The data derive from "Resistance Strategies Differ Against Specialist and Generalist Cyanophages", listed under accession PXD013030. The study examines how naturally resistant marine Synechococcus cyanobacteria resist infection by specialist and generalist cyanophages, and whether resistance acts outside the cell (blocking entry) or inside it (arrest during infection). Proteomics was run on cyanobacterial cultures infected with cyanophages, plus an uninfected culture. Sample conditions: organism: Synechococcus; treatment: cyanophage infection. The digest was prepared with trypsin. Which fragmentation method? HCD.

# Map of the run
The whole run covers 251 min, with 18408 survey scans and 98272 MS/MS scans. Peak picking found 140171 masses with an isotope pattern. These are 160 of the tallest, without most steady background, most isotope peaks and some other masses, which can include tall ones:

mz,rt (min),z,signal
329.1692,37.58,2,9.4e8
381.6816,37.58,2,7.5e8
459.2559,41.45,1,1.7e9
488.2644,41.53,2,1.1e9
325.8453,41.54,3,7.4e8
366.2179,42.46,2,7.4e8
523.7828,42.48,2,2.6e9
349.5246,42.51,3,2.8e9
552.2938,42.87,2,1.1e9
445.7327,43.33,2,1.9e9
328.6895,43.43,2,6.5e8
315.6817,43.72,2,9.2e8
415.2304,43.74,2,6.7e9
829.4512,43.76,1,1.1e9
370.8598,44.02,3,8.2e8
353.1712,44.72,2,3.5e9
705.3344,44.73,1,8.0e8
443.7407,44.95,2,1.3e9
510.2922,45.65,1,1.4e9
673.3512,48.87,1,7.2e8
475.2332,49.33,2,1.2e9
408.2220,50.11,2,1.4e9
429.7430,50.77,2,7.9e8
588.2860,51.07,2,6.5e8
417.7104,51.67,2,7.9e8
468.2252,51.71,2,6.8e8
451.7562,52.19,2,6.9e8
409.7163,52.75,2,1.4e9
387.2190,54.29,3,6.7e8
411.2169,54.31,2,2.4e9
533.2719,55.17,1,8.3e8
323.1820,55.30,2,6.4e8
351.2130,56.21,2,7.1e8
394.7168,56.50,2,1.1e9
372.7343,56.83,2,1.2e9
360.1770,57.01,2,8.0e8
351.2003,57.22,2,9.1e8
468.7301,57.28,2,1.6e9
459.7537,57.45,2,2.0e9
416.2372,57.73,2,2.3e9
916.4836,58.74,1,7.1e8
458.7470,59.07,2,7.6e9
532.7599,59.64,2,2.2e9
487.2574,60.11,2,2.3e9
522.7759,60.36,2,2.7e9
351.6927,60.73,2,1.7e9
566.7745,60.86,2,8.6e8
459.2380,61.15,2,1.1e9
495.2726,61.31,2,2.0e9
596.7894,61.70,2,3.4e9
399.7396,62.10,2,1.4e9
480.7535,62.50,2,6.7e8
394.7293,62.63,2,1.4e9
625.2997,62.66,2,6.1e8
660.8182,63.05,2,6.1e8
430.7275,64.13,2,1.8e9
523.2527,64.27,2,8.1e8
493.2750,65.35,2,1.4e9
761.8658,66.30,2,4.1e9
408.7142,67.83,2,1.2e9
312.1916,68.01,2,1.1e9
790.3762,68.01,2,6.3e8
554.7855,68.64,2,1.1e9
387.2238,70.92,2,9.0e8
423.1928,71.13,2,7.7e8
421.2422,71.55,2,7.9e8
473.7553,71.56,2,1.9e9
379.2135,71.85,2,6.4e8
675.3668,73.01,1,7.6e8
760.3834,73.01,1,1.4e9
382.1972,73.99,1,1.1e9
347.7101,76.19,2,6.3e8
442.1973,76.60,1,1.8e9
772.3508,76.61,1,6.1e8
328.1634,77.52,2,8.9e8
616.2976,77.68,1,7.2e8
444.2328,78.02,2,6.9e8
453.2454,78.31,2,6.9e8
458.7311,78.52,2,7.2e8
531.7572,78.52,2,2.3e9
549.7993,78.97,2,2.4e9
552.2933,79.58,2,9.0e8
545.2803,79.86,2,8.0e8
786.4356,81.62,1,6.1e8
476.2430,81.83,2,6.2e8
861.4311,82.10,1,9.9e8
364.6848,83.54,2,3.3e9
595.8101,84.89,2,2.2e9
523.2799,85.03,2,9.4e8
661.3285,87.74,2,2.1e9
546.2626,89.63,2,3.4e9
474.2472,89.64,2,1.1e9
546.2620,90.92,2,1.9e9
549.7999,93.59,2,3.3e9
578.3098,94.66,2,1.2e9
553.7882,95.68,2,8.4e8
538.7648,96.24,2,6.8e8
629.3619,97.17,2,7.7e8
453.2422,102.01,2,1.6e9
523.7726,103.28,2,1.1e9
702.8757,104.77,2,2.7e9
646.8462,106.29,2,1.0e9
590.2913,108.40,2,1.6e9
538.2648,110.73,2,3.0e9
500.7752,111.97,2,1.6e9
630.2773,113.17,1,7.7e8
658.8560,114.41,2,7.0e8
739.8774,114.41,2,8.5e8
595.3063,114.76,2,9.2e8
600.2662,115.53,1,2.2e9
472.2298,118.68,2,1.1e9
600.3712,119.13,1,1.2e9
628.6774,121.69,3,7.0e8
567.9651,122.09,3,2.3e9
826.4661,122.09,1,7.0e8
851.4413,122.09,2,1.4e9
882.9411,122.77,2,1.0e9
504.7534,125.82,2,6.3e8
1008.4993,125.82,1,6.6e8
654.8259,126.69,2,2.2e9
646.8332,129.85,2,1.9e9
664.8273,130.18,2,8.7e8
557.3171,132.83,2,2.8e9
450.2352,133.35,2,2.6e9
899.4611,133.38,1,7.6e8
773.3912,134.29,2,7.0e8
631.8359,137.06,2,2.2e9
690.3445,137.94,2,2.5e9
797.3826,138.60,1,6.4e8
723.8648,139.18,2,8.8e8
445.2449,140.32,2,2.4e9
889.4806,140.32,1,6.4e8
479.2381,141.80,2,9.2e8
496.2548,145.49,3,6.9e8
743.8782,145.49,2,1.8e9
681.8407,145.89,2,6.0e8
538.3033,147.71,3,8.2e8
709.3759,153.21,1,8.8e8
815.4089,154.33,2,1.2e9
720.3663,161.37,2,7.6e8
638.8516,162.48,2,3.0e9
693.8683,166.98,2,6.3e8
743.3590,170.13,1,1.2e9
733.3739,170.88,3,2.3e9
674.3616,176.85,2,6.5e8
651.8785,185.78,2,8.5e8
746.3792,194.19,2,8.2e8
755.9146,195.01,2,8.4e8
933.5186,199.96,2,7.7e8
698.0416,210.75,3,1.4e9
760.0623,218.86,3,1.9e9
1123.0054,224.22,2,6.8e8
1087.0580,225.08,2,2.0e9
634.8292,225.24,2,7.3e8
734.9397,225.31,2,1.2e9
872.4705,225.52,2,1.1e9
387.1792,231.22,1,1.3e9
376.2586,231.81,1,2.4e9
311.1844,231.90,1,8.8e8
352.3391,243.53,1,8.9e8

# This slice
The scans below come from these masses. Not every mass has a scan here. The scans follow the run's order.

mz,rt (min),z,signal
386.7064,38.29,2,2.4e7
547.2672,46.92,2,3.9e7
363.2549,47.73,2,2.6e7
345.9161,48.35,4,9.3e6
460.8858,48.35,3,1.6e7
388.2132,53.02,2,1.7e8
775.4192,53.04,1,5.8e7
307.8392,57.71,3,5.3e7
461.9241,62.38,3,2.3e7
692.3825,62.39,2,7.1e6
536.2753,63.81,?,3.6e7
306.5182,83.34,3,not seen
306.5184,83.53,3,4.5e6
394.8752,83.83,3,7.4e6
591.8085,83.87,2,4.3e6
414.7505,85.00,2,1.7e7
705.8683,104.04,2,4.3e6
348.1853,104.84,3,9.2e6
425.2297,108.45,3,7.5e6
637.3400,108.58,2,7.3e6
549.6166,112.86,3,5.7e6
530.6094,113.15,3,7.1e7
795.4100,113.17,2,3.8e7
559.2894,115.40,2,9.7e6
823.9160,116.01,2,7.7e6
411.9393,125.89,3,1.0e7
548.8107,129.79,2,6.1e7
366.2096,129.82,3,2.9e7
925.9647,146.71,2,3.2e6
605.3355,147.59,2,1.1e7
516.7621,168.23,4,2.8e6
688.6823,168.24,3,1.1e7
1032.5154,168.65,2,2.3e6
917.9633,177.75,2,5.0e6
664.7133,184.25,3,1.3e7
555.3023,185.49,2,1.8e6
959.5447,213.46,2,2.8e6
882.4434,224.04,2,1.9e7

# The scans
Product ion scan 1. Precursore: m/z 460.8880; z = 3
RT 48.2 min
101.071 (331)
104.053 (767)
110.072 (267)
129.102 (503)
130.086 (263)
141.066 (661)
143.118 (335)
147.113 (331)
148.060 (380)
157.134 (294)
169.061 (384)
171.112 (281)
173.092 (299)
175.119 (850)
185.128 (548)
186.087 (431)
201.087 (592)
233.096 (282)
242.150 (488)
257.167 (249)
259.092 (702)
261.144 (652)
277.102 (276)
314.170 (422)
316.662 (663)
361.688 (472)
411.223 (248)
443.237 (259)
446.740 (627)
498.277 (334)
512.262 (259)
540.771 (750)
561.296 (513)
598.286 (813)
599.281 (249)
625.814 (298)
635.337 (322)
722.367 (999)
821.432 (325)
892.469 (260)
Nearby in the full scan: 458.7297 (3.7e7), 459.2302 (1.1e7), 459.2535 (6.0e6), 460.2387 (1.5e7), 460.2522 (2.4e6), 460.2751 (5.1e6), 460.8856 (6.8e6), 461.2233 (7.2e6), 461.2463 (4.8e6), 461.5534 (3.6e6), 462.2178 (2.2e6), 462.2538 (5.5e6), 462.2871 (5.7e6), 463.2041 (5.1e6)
Assignments: 104.053 immonium M, 110.072 immonium H, 143.118 AV-CO internal, 169.061 b2-NH3+, 171.112 AV internal, 175.119 y1+, 186.087 b2+, 361.688 y6++, 411.223 y7++, 446.740 y8++, 498.277 y4+, 512.262 y9++, 540.771 y10++, 598.286 y11++, 635.337 y5+, 722.367 y6+, 821.432 y7+, 892.469 y8+
Match: ANN(deam)GMAVSHSHVR (confidence 90%)

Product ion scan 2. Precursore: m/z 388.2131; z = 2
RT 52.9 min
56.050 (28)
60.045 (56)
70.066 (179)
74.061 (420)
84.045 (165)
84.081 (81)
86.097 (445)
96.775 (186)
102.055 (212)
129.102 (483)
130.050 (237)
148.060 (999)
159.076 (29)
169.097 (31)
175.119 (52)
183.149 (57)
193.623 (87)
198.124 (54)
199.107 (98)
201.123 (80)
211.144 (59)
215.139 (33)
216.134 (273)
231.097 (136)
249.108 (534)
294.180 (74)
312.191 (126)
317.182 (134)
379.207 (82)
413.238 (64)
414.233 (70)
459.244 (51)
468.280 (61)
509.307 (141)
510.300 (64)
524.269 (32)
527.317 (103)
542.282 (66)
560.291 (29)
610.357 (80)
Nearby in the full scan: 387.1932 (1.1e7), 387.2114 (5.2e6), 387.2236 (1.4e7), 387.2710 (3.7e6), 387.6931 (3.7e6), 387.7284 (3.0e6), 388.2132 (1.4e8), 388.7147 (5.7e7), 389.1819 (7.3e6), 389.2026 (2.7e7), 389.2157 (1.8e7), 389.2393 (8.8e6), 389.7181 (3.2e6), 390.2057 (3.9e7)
Assignments: 60.045 a1+, 70.066 immonium P, 74.061 immonium T, 84.045 immonium E-H2O, 84.081 immonium K-NH3, 86.097 immonium L/I, 102.055 immonium E, 130.050 y1-H2O+, 148.060 y1+, 183.149 PL-CO internal, 198.124 b2-H2O+, 199.107 b2-NH3+, 211.144 PL internal, 215.139 LT internal, 216.134 b2+, 231.097 y2-H2O+, 249.108 y2+, 294.180 TPL-H2O internal, 312.191 TPL internal, 317.182 b3+, 379.207 p-H2O++, 413.238 TPLT internal, 414.233 b4+, 459.244 y4+, 509.307 b5-H2O+, 527.317 b5+, 542.282 y5-H2O+, 560.291 y5+, 610.357 b6-H2O+
Match: SKTPLTE (confidence 98%)

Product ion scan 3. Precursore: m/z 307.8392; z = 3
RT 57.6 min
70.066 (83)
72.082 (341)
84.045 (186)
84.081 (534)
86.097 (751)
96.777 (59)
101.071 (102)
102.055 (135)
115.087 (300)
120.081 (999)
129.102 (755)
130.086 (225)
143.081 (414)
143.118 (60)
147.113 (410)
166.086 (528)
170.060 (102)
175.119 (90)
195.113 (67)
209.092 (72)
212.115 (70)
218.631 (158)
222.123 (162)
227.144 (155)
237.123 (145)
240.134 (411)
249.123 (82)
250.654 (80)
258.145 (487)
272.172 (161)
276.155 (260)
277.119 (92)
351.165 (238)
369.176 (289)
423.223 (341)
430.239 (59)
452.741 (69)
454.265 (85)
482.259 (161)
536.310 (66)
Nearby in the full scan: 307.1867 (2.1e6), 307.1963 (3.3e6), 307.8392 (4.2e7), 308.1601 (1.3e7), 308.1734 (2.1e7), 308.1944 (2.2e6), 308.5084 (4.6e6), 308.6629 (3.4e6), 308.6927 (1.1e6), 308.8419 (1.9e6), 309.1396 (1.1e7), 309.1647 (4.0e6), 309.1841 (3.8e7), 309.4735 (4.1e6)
Assignments: 84.045 immonium E-H2O, 84.081 immonium K-NH3, 86.097 immonium L/I, 101.071 a1+, 102.055 immonium E, 120.081 b2-H2O++, 129.102 y1-H2O+, 130.086 y1-NH3+, 147.113 y1+, 212.115 y3++, 240.134 b2-NH3+, 249.123 FE-CO internal, 258.145 y2-H2O+, 276.155 y2+, 277.119 FE internal, 369.176 b3-NH3+, 423.223 y3+, 482.259 b4-NH3+, 536.310 y4+
Match: QKELFEK (confidence 99%)

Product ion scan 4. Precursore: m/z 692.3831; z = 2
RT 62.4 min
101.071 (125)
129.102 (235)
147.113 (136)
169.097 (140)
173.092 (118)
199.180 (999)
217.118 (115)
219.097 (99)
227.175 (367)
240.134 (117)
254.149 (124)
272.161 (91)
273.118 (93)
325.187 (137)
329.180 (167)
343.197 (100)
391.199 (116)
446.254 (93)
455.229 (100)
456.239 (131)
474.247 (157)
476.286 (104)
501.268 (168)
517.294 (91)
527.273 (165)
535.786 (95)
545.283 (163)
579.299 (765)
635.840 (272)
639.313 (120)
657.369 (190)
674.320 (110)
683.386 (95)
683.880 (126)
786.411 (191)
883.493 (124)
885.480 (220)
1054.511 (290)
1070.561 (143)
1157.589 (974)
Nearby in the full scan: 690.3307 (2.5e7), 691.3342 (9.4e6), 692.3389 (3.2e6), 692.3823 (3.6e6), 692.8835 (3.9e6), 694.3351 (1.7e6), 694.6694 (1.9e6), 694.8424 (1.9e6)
Assignments: 101.071 immonium Q, 129.102 y1-H2O+, 147.113 y1+, 199.180 a2+, 227.175 b2+, 273.118 SGQ internal, 501.268 y4+, 527.273 y9-NH3++, 535.786 y9++, 579.299 y10++, 635.840 y11++, 657.369 y5+, 683.386 p-H2O++, 786.411 y6+, 883.493 b8+, 885.480 y7+, 1070.561 y9+, 1157.589 y10+
Match: IISGQVERPQEK (confidence 99%)

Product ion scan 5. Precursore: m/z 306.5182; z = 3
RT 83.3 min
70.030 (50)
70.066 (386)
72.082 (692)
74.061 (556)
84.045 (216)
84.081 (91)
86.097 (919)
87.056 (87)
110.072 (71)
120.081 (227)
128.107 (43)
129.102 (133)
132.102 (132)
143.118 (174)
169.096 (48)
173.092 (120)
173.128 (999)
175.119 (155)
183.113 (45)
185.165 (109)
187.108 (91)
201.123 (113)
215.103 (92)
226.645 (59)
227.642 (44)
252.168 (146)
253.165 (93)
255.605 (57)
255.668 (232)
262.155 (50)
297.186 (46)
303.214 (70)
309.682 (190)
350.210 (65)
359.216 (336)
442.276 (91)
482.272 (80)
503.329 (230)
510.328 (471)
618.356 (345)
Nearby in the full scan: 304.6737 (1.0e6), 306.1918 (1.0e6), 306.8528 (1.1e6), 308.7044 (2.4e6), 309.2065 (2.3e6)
Assignments: 72.082 immonium V, 84.081 immonium K-NH3, 86.097 immonium L/I, 173.128 a2+, 175.119 y1+, 183.113 b2-H2O+, 187.108 VD-CO internal, 201.123 b2+, 215.103 VD internal, 252.168 y4++, 303.214 y2+, 309.682 y5++, 350.210 y6-H2O++, 359.216 y6++, 503.329 y4+, 618.356 y5+
Match: SLVDSIKR (confidence 99%)

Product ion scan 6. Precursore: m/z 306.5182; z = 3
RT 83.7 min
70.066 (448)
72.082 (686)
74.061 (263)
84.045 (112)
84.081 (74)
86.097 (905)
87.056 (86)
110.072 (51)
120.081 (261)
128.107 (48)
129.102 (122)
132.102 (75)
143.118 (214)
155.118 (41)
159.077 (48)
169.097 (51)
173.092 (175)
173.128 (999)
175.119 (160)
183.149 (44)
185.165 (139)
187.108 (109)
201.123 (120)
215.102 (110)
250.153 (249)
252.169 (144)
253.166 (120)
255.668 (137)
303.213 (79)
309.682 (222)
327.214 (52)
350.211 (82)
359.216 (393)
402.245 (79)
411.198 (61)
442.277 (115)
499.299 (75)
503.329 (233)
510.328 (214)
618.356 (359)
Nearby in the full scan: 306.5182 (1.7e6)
The same precursor as scan 5 and at about the same time. Shared peaks include that scan's b2+, y1+, y2+, y4+, y4++, y5+, y5++ and y6++.
Assignments: 72.082 immonium V, 84.081 immonium K-NH3, 86.097 immonium L/I, 173.128 a2+, 175.119 y1+, 187.108 VD-CO internal, 201.123 b2+, 215.102 VD internal, 252.169 y4++, 303.213 y2+, 309.682 y5++, 350.211 y6-H2O++, 359.216 y6++, 503.329 y4+, 618.356 y5+
Match: SLVDSIKR (confidence 99%)

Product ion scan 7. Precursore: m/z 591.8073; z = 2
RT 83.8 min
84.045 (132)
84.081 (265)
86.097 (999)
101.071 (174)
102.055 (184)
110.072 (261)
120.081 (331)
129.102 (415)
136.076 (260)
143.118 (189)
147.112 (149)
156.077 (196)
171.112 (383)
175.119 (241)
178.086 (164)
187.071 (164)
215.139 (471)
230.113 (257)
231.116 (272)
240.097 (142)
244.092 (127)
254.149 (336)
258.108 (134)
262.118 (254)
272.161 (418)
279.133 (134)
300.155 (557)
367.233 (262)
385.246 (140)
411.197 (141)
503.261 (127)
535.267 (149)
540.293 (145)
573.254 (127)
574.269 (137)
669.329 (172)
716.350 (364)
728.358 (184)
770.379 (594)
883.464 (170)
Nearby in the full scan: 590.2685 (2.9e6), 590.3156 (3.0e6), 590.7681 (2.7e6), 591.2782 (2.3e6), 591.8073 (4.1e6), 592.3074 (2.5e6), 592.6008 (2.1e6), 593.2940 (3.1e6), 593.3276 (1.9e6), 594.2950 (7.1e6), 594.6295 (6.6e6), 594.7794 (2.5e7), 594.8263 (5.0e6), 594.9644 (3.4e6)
Assignments: 84.045 immonium E-H2O, 86.097 immonium L/I, 102.055 immonium E, 110.072 immonium H, 143.118 a2+, 156.077 y1+, 171.112 b2+, 187.071 GE internal, 215.139 IT internal, 272.161 a3+, 300.155 b3+, 535.267 y9++, 540.293 y4+, 669.329 y5+, 770.379 y6+, 883.464 y7+
Match: LGEITEVERH (confidence 99%)

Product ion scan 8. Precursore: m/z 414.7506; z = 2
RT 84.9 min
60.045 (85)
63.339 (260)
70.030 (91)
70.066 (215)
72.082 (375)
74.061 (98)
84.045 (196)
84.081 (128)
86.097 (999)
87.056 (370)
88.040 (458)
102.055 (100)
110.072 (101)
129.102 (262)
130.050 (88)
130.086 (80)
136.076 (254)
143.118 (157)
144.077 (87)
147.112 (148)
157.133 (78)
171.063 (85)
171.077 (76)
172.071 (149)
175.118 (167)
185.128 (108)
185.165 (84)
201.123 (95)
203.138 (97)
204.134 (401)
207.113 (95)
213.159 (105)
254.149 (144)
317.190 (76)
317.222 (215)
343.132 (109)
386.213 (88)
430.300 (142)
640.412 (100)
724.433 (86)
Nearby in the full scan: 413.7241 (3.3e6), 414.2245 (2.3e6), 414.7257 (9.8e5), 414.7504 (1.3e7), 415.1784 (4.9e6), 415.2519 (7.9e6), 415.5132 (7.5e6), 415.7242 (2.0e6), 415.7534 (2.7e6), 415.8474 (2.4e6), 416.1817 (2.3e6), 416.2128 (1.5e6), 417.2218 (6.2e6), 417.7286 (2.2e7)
Assignments: 84.081 immonium K-NH3, 86.097 immonium L/I, 87.056 a1+, 129.102 y1-H2O+, 130.086 y1-NH3+, 144.077 a2+, 147.112 y1+, 172.071 b2+, 204.134 y2+, 317.222 y3+, 430.300 y4+
Match: NGNLLIGK (confidence 99%)

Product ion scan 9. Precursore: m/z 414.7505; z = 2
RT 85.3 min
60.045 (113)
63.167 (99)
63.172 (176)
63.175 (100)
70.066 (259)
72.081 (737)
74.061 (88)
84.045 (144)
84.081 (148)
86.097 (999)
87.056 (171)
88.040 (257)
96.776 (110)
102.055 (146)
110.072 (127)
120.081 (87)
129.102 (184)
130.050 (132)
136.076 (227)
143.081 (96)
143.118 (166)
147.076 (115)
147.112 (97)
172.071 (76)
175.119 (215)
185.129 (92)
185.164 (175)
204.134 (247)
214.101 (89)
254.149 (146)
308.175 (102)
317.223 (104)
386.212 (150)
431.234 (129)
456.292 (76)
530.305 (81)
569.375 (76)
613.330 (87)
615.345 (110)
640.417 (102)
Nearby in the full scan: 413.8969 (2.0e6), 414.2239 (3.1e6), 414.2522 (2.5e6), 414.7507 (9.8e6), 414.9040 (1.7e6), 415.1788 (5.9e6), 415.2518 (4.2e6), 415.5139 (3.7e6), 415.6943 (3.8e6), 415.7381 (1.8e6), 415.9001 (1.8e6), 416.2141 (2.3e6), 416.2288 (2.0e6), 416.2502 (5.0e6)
Assignments: 84.081 immonium K-NH3, 86.097 immonium L/I, 87.056 a1+, 129.102 y1-H2O+, 147.112 y1+, 172.071 b2+, 204.134 y2+, 317.223 y3+
Match: NGNLLIGK (confidence 35%)

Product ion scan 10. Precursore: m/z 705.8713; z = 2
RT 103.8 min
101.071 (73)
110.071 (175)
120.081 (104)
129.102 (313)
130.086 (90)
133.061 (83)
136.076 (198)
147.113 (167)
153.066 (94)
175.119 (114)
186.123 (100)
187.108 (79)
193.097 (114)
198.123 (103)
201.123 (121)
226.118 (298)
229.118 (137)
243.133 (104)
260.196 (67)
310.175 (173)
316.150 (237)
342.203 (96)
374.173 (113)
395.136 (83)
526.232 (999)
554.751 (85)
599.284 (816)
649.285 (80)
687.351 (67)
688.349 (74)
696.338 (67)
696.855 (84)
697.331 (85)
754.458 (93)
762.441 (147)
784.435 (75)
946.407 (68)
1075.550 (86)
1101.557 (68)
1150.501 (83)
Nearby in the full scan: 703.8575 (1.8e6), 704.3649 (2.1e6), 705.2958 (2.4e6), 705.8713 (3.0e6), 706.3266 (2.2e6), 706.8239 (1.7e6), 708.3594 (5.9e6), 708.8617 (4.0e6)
Assignments: 101.071 immonium Q, 129.102 y1-H2O+, 130.086 y1-NH3+, 136.076 immonium Y, 147.113 y1+, 193.097 a2+, 310.175 y2+, 696.855 p-H2O++, 762.441 y6+, 1101.557 b10+
Match: GYGQKDPLIEYK (confidence 55%) / GYGQKDPLLEYK (confidence 35%)
These differ only by I and L, which have the same mass.

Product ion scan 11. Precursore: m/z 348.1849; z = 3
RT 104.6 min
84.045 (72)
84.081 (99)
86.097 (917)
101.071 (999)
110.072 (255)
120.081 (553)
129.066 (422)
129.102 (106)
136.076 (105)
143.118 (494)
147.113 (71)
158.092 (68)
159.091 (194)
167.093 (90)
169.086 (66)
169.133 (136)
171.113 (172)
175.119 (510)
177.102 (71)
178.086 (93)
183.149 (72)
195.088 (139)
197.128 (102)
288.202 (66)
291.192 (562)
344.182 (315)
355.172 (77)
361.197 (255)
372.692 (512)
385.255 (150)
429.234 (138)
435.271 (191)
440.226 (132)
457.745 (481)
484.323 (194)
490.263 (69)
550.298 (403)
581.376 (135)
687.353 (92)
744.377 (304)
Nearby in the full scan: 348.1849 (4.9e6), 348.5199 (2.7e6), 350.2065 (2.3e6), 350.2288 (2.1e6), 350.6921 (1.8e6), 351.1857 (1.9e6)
Assignments: 86.097 immonium L/I, 101.071 a2+, 110.072 immonium H, 120.081 immonium F, 129.066 b2+, 143.118 GL-CO internal, 158.092 a3+, 167.093 GH-CO internal, 171.113 GL internal, 175.119 y1+, 195.088 GH internal, 288.202 y2+, 344.182 y5++, 372.692 y6++, 429.234 y7++, 435.271 y3+, 457.745 y8++, 550.298 y4+, 687.353 y5+, 744.377 y6+
Match: GAGLGHDFLR (confidence 99%)

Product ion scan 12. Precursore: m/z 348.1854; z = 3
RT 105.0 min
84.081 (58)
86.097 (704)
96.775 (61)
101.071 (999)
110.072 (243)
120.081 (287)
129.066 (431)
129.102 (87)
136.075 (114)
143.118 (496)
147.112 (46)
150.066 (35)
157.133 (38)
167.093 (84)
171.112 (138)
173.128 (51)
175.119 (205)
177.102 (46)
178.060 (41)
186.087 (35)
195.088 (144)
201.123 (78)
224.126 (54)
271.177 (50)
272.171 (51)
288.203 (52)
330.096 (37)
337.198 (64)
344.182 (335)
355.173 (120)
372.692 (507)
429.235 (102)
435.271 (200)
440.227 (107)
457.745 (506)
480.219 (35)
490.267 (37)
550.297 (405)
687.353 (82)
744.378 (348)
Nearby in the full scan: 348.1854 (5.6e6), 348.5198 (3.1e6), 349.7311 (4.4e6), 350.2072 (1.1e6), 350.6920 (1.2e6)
Same precursor as scan 11 and at about the same time. Recurring here: that scan's y3+, y4+, y5+, y5++, y6+, y6++, y7++ and y8++.
Assignments: 86.097 immonium L/I, 101.071 a2+, 110.072 immonium H, 120.081 immonium F, 129.066 b2+, 143.118 GL-CO internal, 167.093 GH-CO internal, 171.112 GL internal, 175.119 y1+, 186.087 b3+, 195.088 GH internal, 271.177 y2-NH3+, 288.203 y2+, 344.182 y5++, 372.692 y6++, 429.235 y7++, 435.271 y3+, 457.745 y8++, 550.297 y4+, 687.353 y5+, 744.378 y6+
Match: GAGLGHDFLR (confidence 99%)

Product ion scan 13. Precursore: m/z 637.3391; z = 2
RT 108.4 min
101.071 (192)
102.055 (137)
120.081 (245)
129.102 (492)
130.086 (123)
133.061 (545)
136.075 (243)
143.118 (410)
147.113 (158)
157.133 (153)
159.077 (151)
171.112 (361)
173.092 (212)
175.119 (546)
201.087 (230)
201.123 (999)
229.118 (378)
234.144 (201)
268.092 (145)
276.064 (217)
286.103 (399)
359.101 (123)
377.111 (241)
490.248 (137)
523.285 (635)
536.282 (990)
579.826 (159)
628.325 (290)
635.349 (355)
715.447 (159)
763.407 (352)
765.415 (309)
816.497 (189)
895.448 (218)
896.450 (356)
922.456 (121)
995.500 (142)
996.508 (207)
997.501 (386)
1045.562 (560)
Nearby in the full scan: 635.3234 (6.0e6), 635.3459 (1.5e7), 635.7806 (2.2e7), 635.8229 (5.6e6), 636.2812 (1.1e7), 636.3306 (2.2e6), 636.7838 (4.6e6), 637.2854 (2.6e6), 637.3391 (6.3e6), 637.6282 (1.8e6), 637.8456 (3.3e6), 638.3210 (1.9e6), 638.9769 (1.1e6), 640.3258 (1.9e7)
Assignments: 102.055 immonium E, 175.119 y1+, 201.123 a2+, 229.118 b2+, 523.285 y10++, 579.826 y11++, 715.447 y6+, 816.497 y7+, 1045.562 y10+
Match: DLGGDTAELVKR (confidence 90%)

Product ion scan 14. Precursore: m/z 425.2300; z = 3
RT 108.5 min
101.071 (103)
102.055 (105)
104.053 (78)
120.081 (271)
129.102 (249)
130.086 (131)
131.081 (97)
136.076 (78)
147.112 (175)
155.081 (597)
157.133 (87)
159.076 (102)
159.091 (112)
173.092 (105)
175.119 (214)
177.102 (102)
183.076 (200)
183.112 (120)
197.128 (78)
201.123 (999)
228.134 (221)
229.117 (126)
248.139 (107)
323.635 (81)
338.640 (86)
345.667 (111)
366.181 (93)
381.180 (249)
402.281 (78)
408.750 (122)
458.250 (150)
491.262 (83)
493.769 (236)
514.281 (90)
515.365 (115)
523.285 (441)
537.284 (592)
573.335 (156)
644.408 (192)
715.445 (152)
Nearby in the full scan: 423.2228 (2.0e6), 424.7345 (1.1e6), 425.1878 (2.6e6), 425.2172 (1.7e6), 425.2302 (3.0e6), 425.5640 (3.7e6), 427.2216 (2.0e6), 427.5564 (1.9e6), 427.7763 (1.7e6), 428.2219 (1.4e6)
The same neutral mass as scan 13, in a different charge state and at about the same time. Shared peaks include that scan's b2+, y1+, y6+ and y10++.
Assignments: 102.055 immonium E, 175.119 y1+, 201.123 a2+, 228.134 LGG internal, 229.117 b2+, 402.281 y3+, 408.750 y7++, 514.281 y10-H2O++, 515.365 y4+, 523.285 y10++, 644.408 y5+, 715.445 y6+
Match: DLGGDTAELVKR (confidence 99%)

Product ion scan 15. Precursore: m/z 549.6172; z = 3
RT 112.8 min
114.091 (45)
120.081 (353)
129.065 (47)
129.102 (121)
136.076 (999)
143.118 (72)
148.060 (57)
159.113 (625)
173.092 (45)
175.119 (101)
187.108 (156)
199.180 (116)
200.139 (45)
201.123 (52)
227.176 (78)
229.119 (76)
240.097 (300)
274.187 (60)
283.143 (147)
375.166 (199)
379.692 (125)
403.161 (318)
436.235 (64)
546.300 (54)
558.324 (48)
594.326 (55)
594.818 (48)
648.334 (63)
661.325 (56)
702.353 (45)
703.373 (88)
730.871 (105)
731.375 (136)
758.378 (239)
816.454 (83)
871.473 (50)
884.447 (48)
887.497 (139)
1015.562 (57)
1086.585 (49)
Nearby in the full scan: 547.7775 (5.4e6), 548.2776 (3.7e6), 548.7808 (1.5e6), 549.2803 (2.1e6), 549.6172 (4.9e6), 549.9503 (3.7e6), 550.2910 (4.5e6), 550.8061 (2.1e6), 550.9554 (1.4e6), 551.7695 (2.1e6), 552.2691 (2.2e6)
Assignments: 159.113 a2+, 175.119 y1+, 187.108 b2+, 274.187 y2+, 594.326 y10++, 703.373 y5+, 730.871 y13++, 731.375 y13++ isotope, 816.454 y6+, 887.497 y7+, 1015.562 y8+, 1086.585 y9+
Match: SVSDATAQAIDK(cam)EVR (confidence 35%) / SVSDATAQAID(cam)KEVR (confidence 25%) / SVSDATAQAIDKE(cam)VR (confidence 10%)
Same sequence; the site is what is uncertain.

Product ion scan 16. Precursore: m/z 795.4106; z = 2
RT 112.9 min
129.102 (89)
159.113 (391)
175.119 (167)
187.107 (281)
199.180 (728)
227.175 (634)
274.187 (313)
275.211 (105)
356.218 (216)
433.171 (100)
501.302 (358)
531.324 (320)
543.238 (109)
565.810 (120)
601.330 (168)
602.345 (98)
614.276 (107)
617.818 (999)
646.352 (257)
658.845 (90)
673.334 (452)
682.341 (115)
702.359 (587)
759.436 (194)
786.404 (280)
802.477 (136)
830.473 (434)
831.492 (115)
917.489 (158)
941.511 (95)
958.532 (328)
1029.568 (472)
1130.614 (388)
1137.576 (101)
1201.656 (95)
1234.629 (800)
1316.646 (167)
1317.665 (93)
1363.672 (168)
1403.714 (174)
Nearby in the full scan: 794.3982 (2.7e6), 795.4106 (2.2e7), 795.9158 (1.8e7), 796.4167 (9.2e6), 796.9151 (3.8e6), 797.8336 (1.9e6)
Assignments: 159.113 a2+, 175.119 y1+, 187.107 b2+, 274.187 y2+, 531.324 y4+, 543.238 b6-H2O+, 565.810 y10++, 601.330 y11++, 614.276 b7-H2O+, 646.352 y5+, 658.845 y12++, 702.359 y13++, 759.436 y6+, 786.404 p-H2O++, 830.473 y7+, 941.511 y8-NH3+, 958.532 y8+, 1029.568 y9+, 1130.614 y10+, 1201.656 y11+, 1403.714 y13+
Match: SVSDATAQAIDKEVR (confidence 99%)

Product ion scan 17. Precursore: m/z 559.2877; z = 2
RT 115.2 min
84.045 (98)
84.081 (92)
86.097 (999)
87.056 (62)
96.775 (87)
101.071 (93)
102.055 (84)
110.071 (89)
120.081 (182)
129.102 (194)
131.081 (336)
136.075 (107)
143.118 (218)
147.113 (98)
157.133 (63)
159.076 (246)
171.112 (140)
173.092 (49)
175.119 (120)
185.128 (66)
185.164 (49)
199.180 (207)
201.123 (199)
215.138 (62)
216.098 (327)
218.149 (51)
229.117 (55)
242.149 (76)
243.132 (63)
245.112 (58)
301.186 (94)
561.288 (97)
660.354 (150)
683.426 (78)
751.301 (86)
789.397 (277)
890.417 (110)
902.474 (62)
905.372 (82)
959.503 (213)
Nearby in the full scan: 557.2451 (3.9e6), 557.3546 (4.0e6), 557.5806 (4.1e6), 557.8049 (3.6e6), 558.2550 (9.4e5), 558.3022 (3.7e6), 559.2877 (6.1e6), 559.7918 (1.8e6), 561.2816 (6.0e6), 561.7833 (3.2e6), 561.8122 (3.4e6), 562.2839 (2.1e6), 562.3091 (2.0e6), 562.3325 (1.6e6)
Assignments: 84.045 immonium E-H2O, 84.081 immonium K-NH3, 86.097 immonium L/I, 102.055 immonium E, 129.102 y1-H2O+, 131.081 a2+, 143.118 GL-CO internal, 147.113 y1+, 157.133 LA-CO internal, 159.076 b2+, 171.112 GL internal, 185.128 LA internal, 201.123 y2-NH3+, 215.138 LE-CO internal, 216.098 b3+, 218.149 y2+, 229.117 EV internal, 242.149 AGL internal, 243.132 LE internal, 561.288 y5+, 660.354 y6+, 789.397 y7+, 902.474 y8+, 959.503 y9+
Match: SAGLEVDDLAK (confidence 99%)

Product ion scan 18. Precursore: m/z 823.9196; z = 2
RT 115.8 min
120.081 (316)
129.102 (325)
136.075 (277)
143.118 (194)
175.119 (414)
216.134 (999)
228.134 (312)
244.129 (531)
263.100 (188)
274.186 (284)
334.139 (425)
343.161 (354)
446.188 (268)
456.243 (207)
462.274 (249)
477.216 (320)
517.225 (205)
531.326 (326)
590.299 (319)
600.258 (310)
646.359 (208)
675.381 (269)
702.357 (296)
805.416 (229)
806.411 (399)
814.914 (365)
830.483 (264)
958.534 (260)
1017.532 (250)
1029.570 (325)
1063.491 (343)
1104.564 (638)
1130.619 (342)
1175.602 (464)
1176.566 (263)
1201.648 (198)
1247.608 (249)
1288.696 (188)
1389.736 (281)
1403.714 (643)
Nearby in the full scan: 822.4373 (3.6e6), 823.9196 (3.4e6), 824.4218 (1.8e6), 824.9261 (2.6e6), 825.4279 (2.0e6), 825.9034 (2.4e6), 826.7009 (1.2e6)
Assignments: 175.119 y1+, 216.134 a2+, 244.129 b2+, 274.186 y2+, 446.188 b4+, 517.225 b5+, 531.326 y4+, 600.258 b6-H2O+, 646.359 y5+, 702.357 y13++, 814.914 p-H2O++, 830.483 y7+, 958.534 y8+, 1029.570 y9+, 1130.619 y10+, 1201.648 y11+, 1403.714 y13+
Match: (cam)-SVSDATAQAIDKEVR (confidence 45%)

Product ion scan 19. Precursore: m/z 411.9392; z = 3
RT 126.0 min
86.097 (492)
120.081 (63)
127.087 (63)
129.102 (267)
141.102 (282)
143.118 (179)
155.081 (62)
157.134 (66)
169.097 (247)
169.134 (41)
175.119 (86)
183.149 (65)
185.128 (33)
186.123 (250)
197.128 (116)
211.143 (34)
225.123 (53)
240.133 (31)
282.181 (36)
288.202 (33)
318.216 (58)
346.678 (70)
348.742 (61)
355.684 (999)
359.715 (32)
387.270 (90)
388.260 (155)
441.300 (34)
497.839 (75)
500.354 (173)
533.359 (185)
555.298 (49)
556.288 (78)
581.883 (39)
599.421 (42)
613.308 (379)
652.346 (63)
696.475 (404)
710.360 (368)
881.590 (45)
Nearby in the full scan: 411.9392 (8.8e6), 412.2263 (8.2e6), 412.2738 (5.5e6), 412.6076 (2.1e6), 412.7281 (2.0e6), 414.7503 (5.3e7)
Assignments: 86.097 immonium L/I, 141.102 a2+, 169.097 b2+, 175.119 y1+, 240.133 b3+, 282.181 PAL internal, 288.202 y2+, 348.742 y6++, 387.270 y3+, 388.260 y11+++, 441.300 y8++, 497.839 y9++, 500.354 y4+, 533.359 y10++, 581.883 y11++, 599.421 y5+, 696.475 y6+, 881.590 y8+
Match: APALGKPVLVLR (confidence 99%)

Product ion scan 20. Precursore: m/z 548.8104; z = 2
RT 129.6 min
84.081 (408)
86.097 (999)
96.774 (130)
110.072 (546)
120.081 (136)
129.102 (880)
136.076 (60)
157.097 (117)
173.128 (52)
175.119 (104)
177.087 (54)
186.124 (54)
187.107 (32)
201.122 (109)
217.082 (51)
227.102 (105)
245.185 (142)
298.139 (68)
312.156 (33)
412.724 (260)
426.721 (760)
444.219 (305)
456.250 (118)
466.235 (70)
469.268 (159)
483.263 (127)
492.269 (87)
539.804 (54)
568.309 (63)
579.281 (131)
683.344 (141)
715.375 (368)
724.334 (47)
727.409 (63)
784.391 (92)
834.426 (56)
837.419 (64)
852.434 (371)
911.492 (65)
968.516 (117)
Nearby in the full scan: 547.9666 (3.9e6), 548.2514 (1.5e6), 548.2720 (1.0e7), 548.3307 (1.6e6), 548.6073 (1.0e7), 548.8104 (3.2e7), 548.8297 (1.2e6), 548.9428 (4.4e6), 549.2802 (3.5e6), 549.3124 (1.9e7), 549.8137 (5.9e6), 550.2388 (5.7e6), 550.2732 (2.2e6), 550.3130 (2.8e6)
Assignments: 84.081 immonium K-NH3, 86.097 immonium L/I, 110.072 immonium H, 120.081 immonium F, 186.124 b2+, 245.185 y2+, 426.721 b8++, 456.250 y8++, 483.263 b9++, 539.804 p-H2O++, 568.309 y5+, 715.375 b7+, 834.426 b8-H2O+, 852.434 b8+, 911.492 y8+, 968.516 y9+
Match: KGPFVADHLL (confidence 99%)

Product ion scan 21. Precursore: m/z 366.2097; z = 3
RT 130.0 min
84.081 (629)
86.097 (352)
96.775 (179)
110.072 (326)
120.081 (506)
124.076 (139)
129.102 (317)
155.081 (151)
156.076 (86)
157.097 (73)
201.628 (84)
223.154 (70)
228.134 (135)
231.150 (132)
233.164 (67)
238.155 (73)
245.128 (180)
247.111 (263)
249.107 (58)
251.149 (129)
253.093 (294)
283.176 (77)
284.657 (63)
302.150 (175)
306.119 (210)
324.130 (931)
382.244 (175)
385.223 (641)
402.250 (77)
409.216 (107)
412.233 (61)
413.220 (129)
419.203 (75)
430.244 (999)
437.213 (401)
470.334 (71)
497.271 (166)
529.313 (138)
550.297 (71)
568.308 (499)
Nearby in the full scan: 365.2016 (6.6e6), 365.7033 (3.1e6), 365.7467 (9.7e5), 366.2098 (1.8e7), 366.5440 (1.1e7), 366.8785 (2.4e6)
Assignments: 84.081 immonium K-NH3, 86.097 immonium L/I, 110.072 immonium H, 120.081 immonium F, 283.176 b3+, 284.657 y5++, 302.150 GPF internal, 324.130 ADH internal, 382.244 y3+, 402.250 a4+, 412.233 b4-H2O+, 413.220 b4-NH3+, 430.244 b4+, 437.213 ADHL internal, 497.271 y4+, 529.313 b5+, 550.297 y5-H2O+, 568.308 y5+
Match: KGPFVADHLL (confidence 99%)

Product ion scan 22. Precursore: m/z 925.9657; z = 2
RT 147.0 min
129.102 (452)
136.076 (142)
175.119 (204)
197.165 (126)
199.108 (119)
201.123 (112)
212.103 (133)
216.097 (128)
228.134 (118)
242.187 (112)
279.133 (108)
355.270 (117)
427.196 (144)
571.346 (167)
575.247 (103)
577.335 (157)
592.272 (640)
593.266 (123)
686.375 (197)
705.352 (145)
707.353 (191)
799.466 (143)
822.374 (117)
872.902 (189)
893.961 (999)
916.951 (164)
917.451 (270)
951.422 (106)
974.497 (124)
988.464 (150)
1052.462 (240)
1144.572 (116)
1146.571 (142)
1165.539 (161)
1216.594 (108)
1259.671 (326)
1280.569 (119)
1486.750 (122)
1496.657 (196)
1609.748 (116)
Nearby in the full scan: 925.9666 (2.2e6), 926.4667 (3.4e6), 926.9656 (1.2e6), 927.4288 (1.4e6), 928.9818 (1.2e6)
Assignments: 175.119 y1+, 242.187 b2+, 355.270 b3+, 571.346 b5+, 686.375 b6+, 707.353 y6+, 799.466 b7+, 822.374 y7+, 893.961 p-CH4SO++, 916.951 p-H2O++, 917.451 p-NH3++, 951.422 y8+, 988.464 y9-CH4SO+, 1052.462 y9+, 1144.572 b10+, 1165.539 y10+, 1280.569 y11+, 1496.657 y13+, 1609.748 y14+
Match: KLLTDDITEDALNSM(ox)R (confidence 99%)

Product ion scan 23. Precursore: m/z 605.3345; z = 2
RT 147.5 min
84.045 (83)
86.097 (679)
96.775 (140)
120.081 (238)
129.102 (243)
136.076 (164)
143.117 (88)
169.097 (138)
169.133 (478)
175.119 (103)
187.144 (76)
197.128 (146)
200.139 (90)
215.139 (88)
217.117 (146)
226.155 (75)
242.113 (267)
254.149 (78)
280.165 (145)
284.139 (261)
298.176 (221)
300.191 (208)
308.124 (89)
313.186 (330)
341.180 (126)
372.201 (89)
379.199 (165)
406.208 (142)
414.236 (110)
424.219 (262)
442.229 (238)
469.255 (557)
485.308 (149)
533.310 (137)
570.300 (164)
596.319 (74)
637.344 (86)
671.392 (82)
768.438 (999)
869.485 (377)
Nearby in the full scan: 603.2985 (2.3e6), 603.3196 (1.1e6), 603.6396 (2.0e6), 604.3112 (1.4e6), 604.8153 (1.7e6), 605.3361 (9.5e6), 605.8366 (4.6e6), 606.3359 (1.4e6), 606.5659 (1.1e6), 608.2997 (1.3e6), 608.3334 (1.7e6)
Assignments: 86.097 immonium L/I, 169.097 PA internal, 169.133 PV-CO internal, 197.128 PV internal, 226.155 KP internal, 242.113 b3+, 254.149 GPV internal, 280.165 PVT-H2O internal, 284.139 PW internal, 298.176 PVT internal, 300.191 y3+, 313.186 a4+, 341.180 b4+, 372.201 WGK internal, 414.236 a5+, 424.219 b5-H2O+, 442.229 b5+, 469.255 PWGK internal, 485.308 y5+, 533.310 y10++, 637.344 PWGKPA internal, 671.392 y6+, 768.438 y7+, 869.485 y8+
Match: SGPVTPWGKPAL (confidence 99%)

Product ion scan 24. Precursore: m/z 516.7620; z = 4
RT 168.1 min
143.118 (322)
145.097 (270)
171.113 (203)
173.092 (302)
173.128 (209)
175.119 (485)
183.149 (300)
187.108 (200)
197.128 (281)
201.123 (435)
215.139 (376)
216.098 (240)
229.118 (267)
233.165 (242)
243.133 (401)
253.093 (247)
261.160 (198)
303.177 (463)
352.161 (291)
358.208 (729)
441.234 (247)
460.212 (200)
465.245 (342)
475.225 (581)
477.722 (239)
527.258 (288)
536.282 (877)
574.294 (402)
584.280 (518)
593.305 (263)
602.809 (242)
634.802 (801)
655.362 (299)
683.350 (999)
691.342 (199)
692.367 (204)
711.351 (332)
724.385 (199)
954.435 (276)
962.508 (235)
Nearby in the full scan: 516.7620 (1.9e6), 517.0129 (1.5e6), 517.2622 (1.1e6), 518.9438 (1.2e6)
Assignments: 175.119 y1+, 197.128 LT-H2O internal, 215.139 LT internal, 216.098 TN internal, 233.165 FL-CO internal, 253.093 b2+, 261.160 FL internal, 303.177 y3+, 352.161 b3+, 465.245 b4+, 475.225 y5+, 477.722 y9++, 527.258 y10++, 536.282 b5+, 574.294 y6+, 584.280 y11++, 634.802 y12++, 683.350 b6+, 691.342 y13++, 711.351 y7+, 954.435 y9+
Match: HDVIAFLTNVNEHVGDAGR (confidence 99%)

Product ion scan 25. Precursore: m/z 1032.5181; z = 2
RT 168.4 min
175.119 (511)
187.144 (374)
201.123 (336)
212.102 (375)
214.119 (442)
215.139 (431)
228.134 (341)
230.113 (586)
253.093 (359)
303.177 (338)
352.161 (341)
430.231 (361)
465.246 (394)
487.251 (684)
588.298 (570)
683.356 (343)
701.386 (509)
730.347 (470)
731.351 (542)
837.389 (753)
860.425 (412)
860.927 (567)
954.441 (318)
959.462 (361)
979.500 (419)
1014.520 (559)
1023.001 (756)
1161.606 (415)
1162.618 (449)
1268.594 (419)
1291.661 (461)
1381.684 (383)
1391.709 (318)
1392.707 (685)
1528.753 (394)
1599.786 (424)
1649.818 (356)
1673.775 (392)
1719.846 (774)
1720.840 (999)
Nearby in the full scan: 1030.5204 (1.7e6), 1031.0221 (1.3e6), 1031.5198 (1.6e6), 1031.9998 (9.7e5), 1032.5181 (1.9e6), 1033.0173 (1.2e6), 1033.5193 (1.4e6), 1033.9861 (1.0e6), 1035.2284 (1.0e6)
The same neutral mass as scan 24, at another charge and at about the same time. Shared peaks include that scan's b2+, b3+, b4+, b6+, y1+, y3+ and y9+.
Assignments: 175.119 y1+, 253.093 b2+, 303.177 y3+, 352.161 b3+, 465.246 b4+, 683.356 b6+, 954.441 y9+, 1268.594 y12+, 1381.684 y13+, 1528.753 y14+, 1599.786 y15+
Match: HDVIAFLTNVNEHVGDAGR (confidence 99%)

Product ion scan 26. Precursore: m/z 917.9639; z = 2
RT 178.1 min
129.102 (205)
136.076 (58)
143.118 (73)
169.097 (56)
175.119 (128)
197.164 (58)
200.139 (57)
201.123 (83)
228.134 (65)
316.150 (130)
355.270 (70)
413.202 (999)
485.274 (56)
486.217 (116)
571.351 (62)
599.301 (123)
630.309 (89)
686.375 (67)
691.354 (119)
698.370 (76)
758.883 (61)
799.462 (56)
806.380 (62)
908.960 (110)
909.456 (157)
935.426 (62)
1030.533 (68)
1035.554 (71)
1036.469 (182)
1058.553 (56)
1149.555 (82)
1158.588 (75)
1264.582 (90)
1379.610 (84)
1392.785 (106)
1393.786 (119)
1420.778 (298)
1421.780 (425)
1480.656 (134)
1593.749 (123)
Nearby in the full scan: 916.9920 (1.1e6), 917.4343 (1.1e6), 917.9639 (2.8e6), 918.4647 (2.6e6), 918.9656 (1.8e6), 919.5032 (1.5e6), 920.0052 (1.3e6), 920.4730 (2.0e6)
Relative to scan 22, this peptide measures about 16.00 Da lighter. The peaks in common include scan 22's b3+, b6+, b7+ and y1+. Shifted by that mass: scan 22's y6+ to 691.354, y7+ to 806.380, y8+ to 935.426, y9+ to 1036.469, y10+ to 1149.555.
Assignments: 175.119 y1+, 355.270 b3+, 599.301 b11-H2O++, 686.375 b6+, 691.354 y6+, 799.462 b7+, 806.380 y7+, 908.960 p-H2O++, 909.456 p-NH3++, 935.426 y8+, 1036.469 y9+, 1149.555 y10+, 1264.582 y11+, 1379.610 y12+, 1480.656 y13+, 1593.749 y14+
Match: KLLTDDITEDALNSMR (confidence 99%)

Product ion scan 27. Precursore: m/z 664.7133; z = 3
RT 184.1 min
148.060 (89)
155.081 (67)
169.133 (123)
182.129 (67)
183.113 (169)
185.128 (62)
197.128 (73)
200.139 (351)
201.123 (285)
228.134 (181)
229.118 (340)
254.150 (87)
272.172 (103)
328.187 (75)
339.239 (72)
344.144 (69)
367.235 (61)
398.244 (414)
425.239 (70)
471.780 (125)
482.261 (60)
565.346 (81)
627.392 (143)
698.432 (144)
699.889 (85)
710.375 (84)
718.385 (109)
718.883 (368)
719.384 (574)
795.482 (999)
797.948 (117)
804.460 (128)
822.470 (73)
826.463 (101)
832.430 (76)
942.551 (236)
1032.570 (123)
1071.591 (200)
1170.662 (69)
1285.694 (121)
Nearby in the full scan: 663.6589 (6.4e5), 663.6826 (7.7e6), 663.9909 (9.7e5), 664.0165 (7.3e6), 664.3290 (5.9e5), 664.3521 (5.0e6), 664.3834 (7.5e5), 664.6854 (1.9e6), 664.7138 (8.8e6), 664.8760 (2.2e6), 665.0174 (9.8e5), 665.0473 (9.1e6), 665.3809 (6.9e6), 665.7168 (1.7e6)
Assignments: 155.081 GP internal, 169.133 PV-CO internal, 197.128 PV internal, 200.139 a2+, 201.123 LD-CO internal, 228.134 b2+, 229.118 LD internal, 254.150 GPV internal, 272.172 y2+, 328.187 VLD internal, 344.144 DVE internal, 367.235 VIGP internal, 398.244 b4+, 425.239 PVLD internal, 471.780 y8++, 627.392 y5+, 698.432 y6+, 699.889 y12++, 795.482 y7+, 797.948 y14++, 804.460 b8-H2O+, 822.470 b8+, 826.463 y15++, 942.551 y8+, 1032.570 b10-H2O+, 1071.591 y9+, 1170.662 y10+, 1285.694 y11+
Match: QVIGPVLDVEFPAGK(cam)LPR (confidence 70%)

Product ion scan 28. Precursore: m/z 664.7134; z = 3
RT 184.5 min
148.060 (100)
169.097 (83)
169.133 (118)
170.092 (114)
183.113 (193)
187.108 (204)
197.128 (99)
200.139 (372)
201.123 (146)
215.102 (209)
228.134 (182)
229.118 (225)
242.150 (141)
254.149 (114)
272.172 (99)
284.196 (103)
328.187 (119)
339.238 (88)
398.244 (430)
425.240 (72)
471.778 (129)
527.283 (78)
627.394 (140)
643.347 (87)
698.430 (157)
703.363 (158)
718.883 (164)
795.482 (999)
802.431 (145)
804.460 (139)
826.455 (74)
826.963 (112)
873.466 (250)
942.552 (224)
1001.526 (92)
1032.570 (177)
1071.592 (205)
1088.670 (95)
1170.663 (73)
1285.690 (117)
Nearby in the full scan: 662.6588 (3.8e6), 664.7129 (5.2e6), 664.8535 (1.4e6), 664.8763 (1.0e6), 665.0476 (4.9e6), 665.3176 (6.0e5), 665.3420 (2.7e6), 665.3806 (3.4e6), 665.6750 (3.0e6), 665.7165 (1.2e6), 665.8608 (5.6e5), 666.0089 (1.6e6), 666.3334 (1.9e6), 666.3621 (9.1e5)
Assignments: 169.097 PA internal, 169.133 PV-CO internal, 187.108 DV-CO internal, 197.128 PV internal, 200.139 a2+, 201.123 LD-CO internal, 215.102 DV internal, 228.134 b2+, 229.118 LD internal, 254.149 GPV internal, 272.172 y2+, 328.187 VLD internal, 398.244 b4+, 425.240 PVLD internal, 471.778 y8++, 627.394 y5+, 643.347 y11++, 698.430 y6+, 795.482 y7+, 804.460 b8-H2O+, 826.455 y15++, 826.963 y15++ isotope, 942.552 y8+, 1032.570 b10-H2O+, 1071.592 y9+, 1170.663 y10+, 1285.690 y11+
Match: QVIGPVLDVEFPAGK(cam)LPR (confidence 70%)

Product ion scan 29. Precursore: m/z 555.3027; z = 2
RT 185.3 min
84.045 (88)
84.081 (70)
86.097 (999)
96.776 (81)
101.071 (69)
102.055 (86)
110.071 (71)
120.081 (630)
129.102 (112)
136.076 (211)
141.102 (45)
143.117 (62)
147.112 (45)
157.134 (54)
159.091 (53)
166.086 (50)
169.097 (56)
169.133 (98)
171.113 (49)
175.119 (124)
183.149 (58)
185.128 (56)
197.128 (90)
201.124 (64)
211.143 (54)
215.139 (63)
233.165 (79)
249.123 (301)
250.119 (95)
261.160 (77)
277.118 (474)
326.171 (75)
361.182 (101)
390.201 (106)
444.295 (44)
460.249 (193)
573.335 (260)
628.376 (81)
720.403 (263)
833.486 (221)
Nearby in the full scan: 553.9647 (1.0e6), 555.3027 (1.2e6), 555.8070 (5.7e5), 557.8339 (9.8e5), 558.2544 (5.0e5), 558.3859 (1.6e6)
Assignments: 84.045 immonium E-H2O, 86.097 immonium L/I, 102.055 immonium E, 120.081 immonium F, 233.165 LF-CO internal, 249.123 a2+, 261.160 LF internal, 277.118 b2+, 361.182 y3+, 390.201 b3+, 460.249 y4+, 573.335 y5+, 720.403 y6+, 833.486 y7+
Match: FELFIVGRE (confidence 99%)

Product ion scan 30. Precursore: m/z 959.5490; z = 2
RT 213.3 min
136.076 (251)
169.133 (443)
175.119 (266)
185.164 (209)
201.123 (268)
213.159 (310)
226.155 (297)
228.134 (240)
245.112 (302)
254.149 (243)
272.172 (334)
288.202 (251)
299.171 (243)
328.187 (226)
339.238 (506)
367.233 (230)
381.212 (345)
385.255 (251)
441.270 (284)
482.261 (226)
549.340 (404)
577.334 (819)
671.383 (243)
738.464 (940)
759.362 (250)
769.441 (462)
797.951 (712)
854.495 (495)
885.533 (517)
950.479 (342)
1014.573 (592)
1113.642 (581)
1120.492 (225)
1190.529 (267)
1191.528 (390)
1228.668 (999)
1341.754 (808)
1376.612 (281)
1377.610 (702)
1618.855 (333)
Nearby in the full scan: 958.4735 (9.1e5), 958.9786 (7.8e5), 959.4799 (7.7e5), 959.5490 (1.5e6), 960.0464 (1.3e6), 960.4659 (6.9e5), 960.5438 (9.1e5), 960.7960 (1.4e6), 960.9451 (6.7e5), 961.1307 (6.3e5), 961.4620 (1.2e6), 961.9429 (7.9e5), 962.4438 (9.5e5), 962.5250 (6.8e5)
Assignments: 175.119 y1+, 185.164 VI-CO internal, 213.159 VI internal, 254.149 GPV internal, 272.172 y2+, 328.187 VLD internal, 339.238 KLP internal, 367.233 VIGP internal, 381.212 b4+, 385.255 y3+, 549.340 a6+, 577.334 b6+, 671.383 y12++, 738.464 y7+, 769.441 y14++, 797.951 y15++, 854.495 y16++, 885.533 y8+, 1014.573 y9+, 1113.642 y10+, 1228.668 y11+, 1341.754 y12+
Match: (pyro)-QVIGPVLDVEFPAGKLPR (confidence 90%)

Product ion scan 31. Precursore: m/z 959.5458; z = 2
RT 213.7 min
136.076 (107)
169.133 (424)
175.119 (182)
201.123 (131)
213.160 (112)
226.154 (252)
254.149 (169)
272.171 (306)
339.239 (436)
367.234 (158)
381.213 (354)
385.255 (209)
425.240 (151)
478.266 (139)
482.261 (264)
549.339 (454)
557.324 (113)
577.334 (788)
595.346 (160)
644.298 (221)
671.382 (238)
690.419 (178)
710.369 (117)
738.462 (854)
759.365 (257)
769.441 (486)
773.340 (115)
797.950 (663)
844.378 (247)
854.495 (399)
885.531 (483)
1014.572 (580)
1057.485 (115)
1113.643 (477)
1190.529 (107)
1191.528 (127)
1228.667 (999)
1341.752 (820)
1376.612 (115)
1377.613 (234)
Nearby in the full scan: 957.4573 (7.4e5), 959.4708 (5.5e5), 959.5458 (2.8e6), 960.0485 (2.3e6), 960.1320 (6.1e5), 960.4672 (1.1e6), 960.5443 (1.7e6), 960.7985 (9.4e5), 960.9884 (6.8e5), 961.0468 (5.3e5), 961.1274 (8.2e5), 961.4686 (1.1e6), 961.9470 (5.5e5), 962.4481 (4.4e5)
Same precursor as scan 30 and at about the same time. Recurring here: that scan's y9+, y10+, y11+, y12+, y12++, y14++, y15++ and y16++.
Assignments: 175.119 y1+, 213.160 VI internal, 254.149 GPV internal, 272.171 y2+, 339.239 KLP internal, 367.234 VIGP internal, 381.213 b4+, 385.255 y3+, 425.240 PVLD internal, 478.266 b5+, 549.339 a6+, 557.324 y10++, 577.334 b6+, 671.382 y12++, 690.419 b7+, 738.462 y7+, 769.441 y14++, 797.950 y15++, 854.495 y16++, 885.531 y8+, 1014.572 y9+, 1113.643 y10+, 1228.667 y11+, 1341.752 y12+
Match: (pyro)-QVIGPVLDVEFPAGKLPR (confidence 99%)

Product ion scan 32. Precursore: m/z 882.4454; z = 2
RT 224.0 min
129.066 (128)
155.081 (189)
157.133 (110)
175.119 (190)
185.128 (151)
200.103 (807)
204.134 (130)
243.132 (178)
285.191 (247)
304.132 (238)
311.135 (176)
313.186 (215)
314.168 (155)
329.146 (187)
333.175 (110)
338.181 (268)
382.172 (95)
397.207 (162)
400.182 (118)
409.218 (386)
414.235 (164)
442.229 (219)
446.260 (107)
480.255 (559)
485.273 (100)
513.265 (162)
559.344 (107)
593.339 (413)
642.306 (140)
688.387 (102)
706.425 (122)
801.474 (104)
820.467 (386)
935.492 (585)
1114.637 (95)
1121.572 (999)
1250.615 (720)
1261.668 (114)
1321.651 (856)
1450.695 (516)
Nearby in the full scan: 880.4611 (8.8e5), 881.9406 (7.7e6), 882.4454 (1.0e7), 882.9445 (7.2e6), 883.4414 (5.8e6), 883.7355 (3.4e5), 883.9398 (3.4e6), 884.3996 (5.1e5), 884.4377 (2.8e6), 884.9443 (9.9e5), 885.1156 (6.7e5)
Assignments: 204.134 y2+, 304.132 b3+, 333.175 y3+, 446.260 y4+, 559.344 y5+, 688.387 y6+, 801.474 y7+, 1114.637 y10+, 1261.668 y11+
Match: GVM(ox)AQM(ox)EALLELLEGK (confidence 90%)

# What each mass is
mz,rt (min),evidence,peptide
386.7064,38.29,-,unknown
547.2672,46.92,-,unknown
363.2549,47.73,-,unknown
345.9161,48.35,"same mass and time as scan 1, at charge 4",ANN(deam)GMAVSHSHVR
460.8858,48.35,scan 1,ANN(deam)GMAVSHSHVR
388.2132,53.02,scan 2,SKTPLTE
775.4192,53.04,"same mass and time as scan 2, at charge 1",SKTPLTE
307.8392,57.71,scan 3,QKELFEK
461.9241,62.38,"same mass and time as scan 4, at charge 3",IISGQVERPQEK
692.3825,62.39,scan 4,IISGQVERPQEK
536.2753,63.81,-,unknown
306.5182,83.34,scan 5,SLVDSIKR
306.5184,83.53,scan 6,SLVDSIKR
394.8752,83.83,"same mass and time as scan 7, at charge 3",LGEITEVERH
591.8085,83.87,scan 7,LGEITEVERH
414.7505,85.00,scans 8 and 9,NGNLLIGK
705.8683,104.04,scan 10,GYGQKDPLIEYK (I or L uncertain)
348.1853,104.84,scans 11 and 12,GAGLGHDFLR
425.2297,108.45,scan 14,DLGGDTAELVKR
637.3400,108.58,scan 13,DLGGDTAELVKR
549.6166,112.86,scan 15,SVSDATAQAIDK(cam)EVR (only a guess)
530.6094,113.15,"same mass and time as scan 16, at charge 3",SVSDATAQAIDKEVR
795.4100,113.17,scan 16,SVSDATAQAIDKEVR
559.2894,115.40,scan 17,SAGLEVDDLAK
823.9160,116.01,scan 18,(cam)-SVSDATAQAIDKEVR (only a guess)
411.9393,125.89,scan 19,APALGKPVLVLR
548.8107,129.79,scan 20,KGPFVADHLL
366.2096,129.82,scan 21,KGPFVADHLL
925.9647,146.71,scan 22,KLLTDDITEDALNSM(ox)R
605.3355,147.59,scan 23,SGPVTPWGKPAL
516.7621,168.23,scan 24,HDVIAFLTNVNEHVGDAGR
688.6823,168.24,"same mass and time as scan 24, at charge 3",HDVIAFLTNVNEHVGDAGR
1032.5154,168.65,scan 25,HDVIAFLTNVNEHVGDAGR
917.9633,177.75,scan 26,KLLTDDITEDALNSMR
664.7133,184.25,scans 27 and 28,QVIGPVLDVEFPAGK(cam)LPR (uncertain)
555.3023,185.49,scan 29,FELFIVGRE
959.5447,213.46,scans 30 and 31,(pyro)-QVIGPVLDVEFPAGKLPR
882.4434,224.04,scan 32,GVM(ox)AQM(ox)EALLELLEGK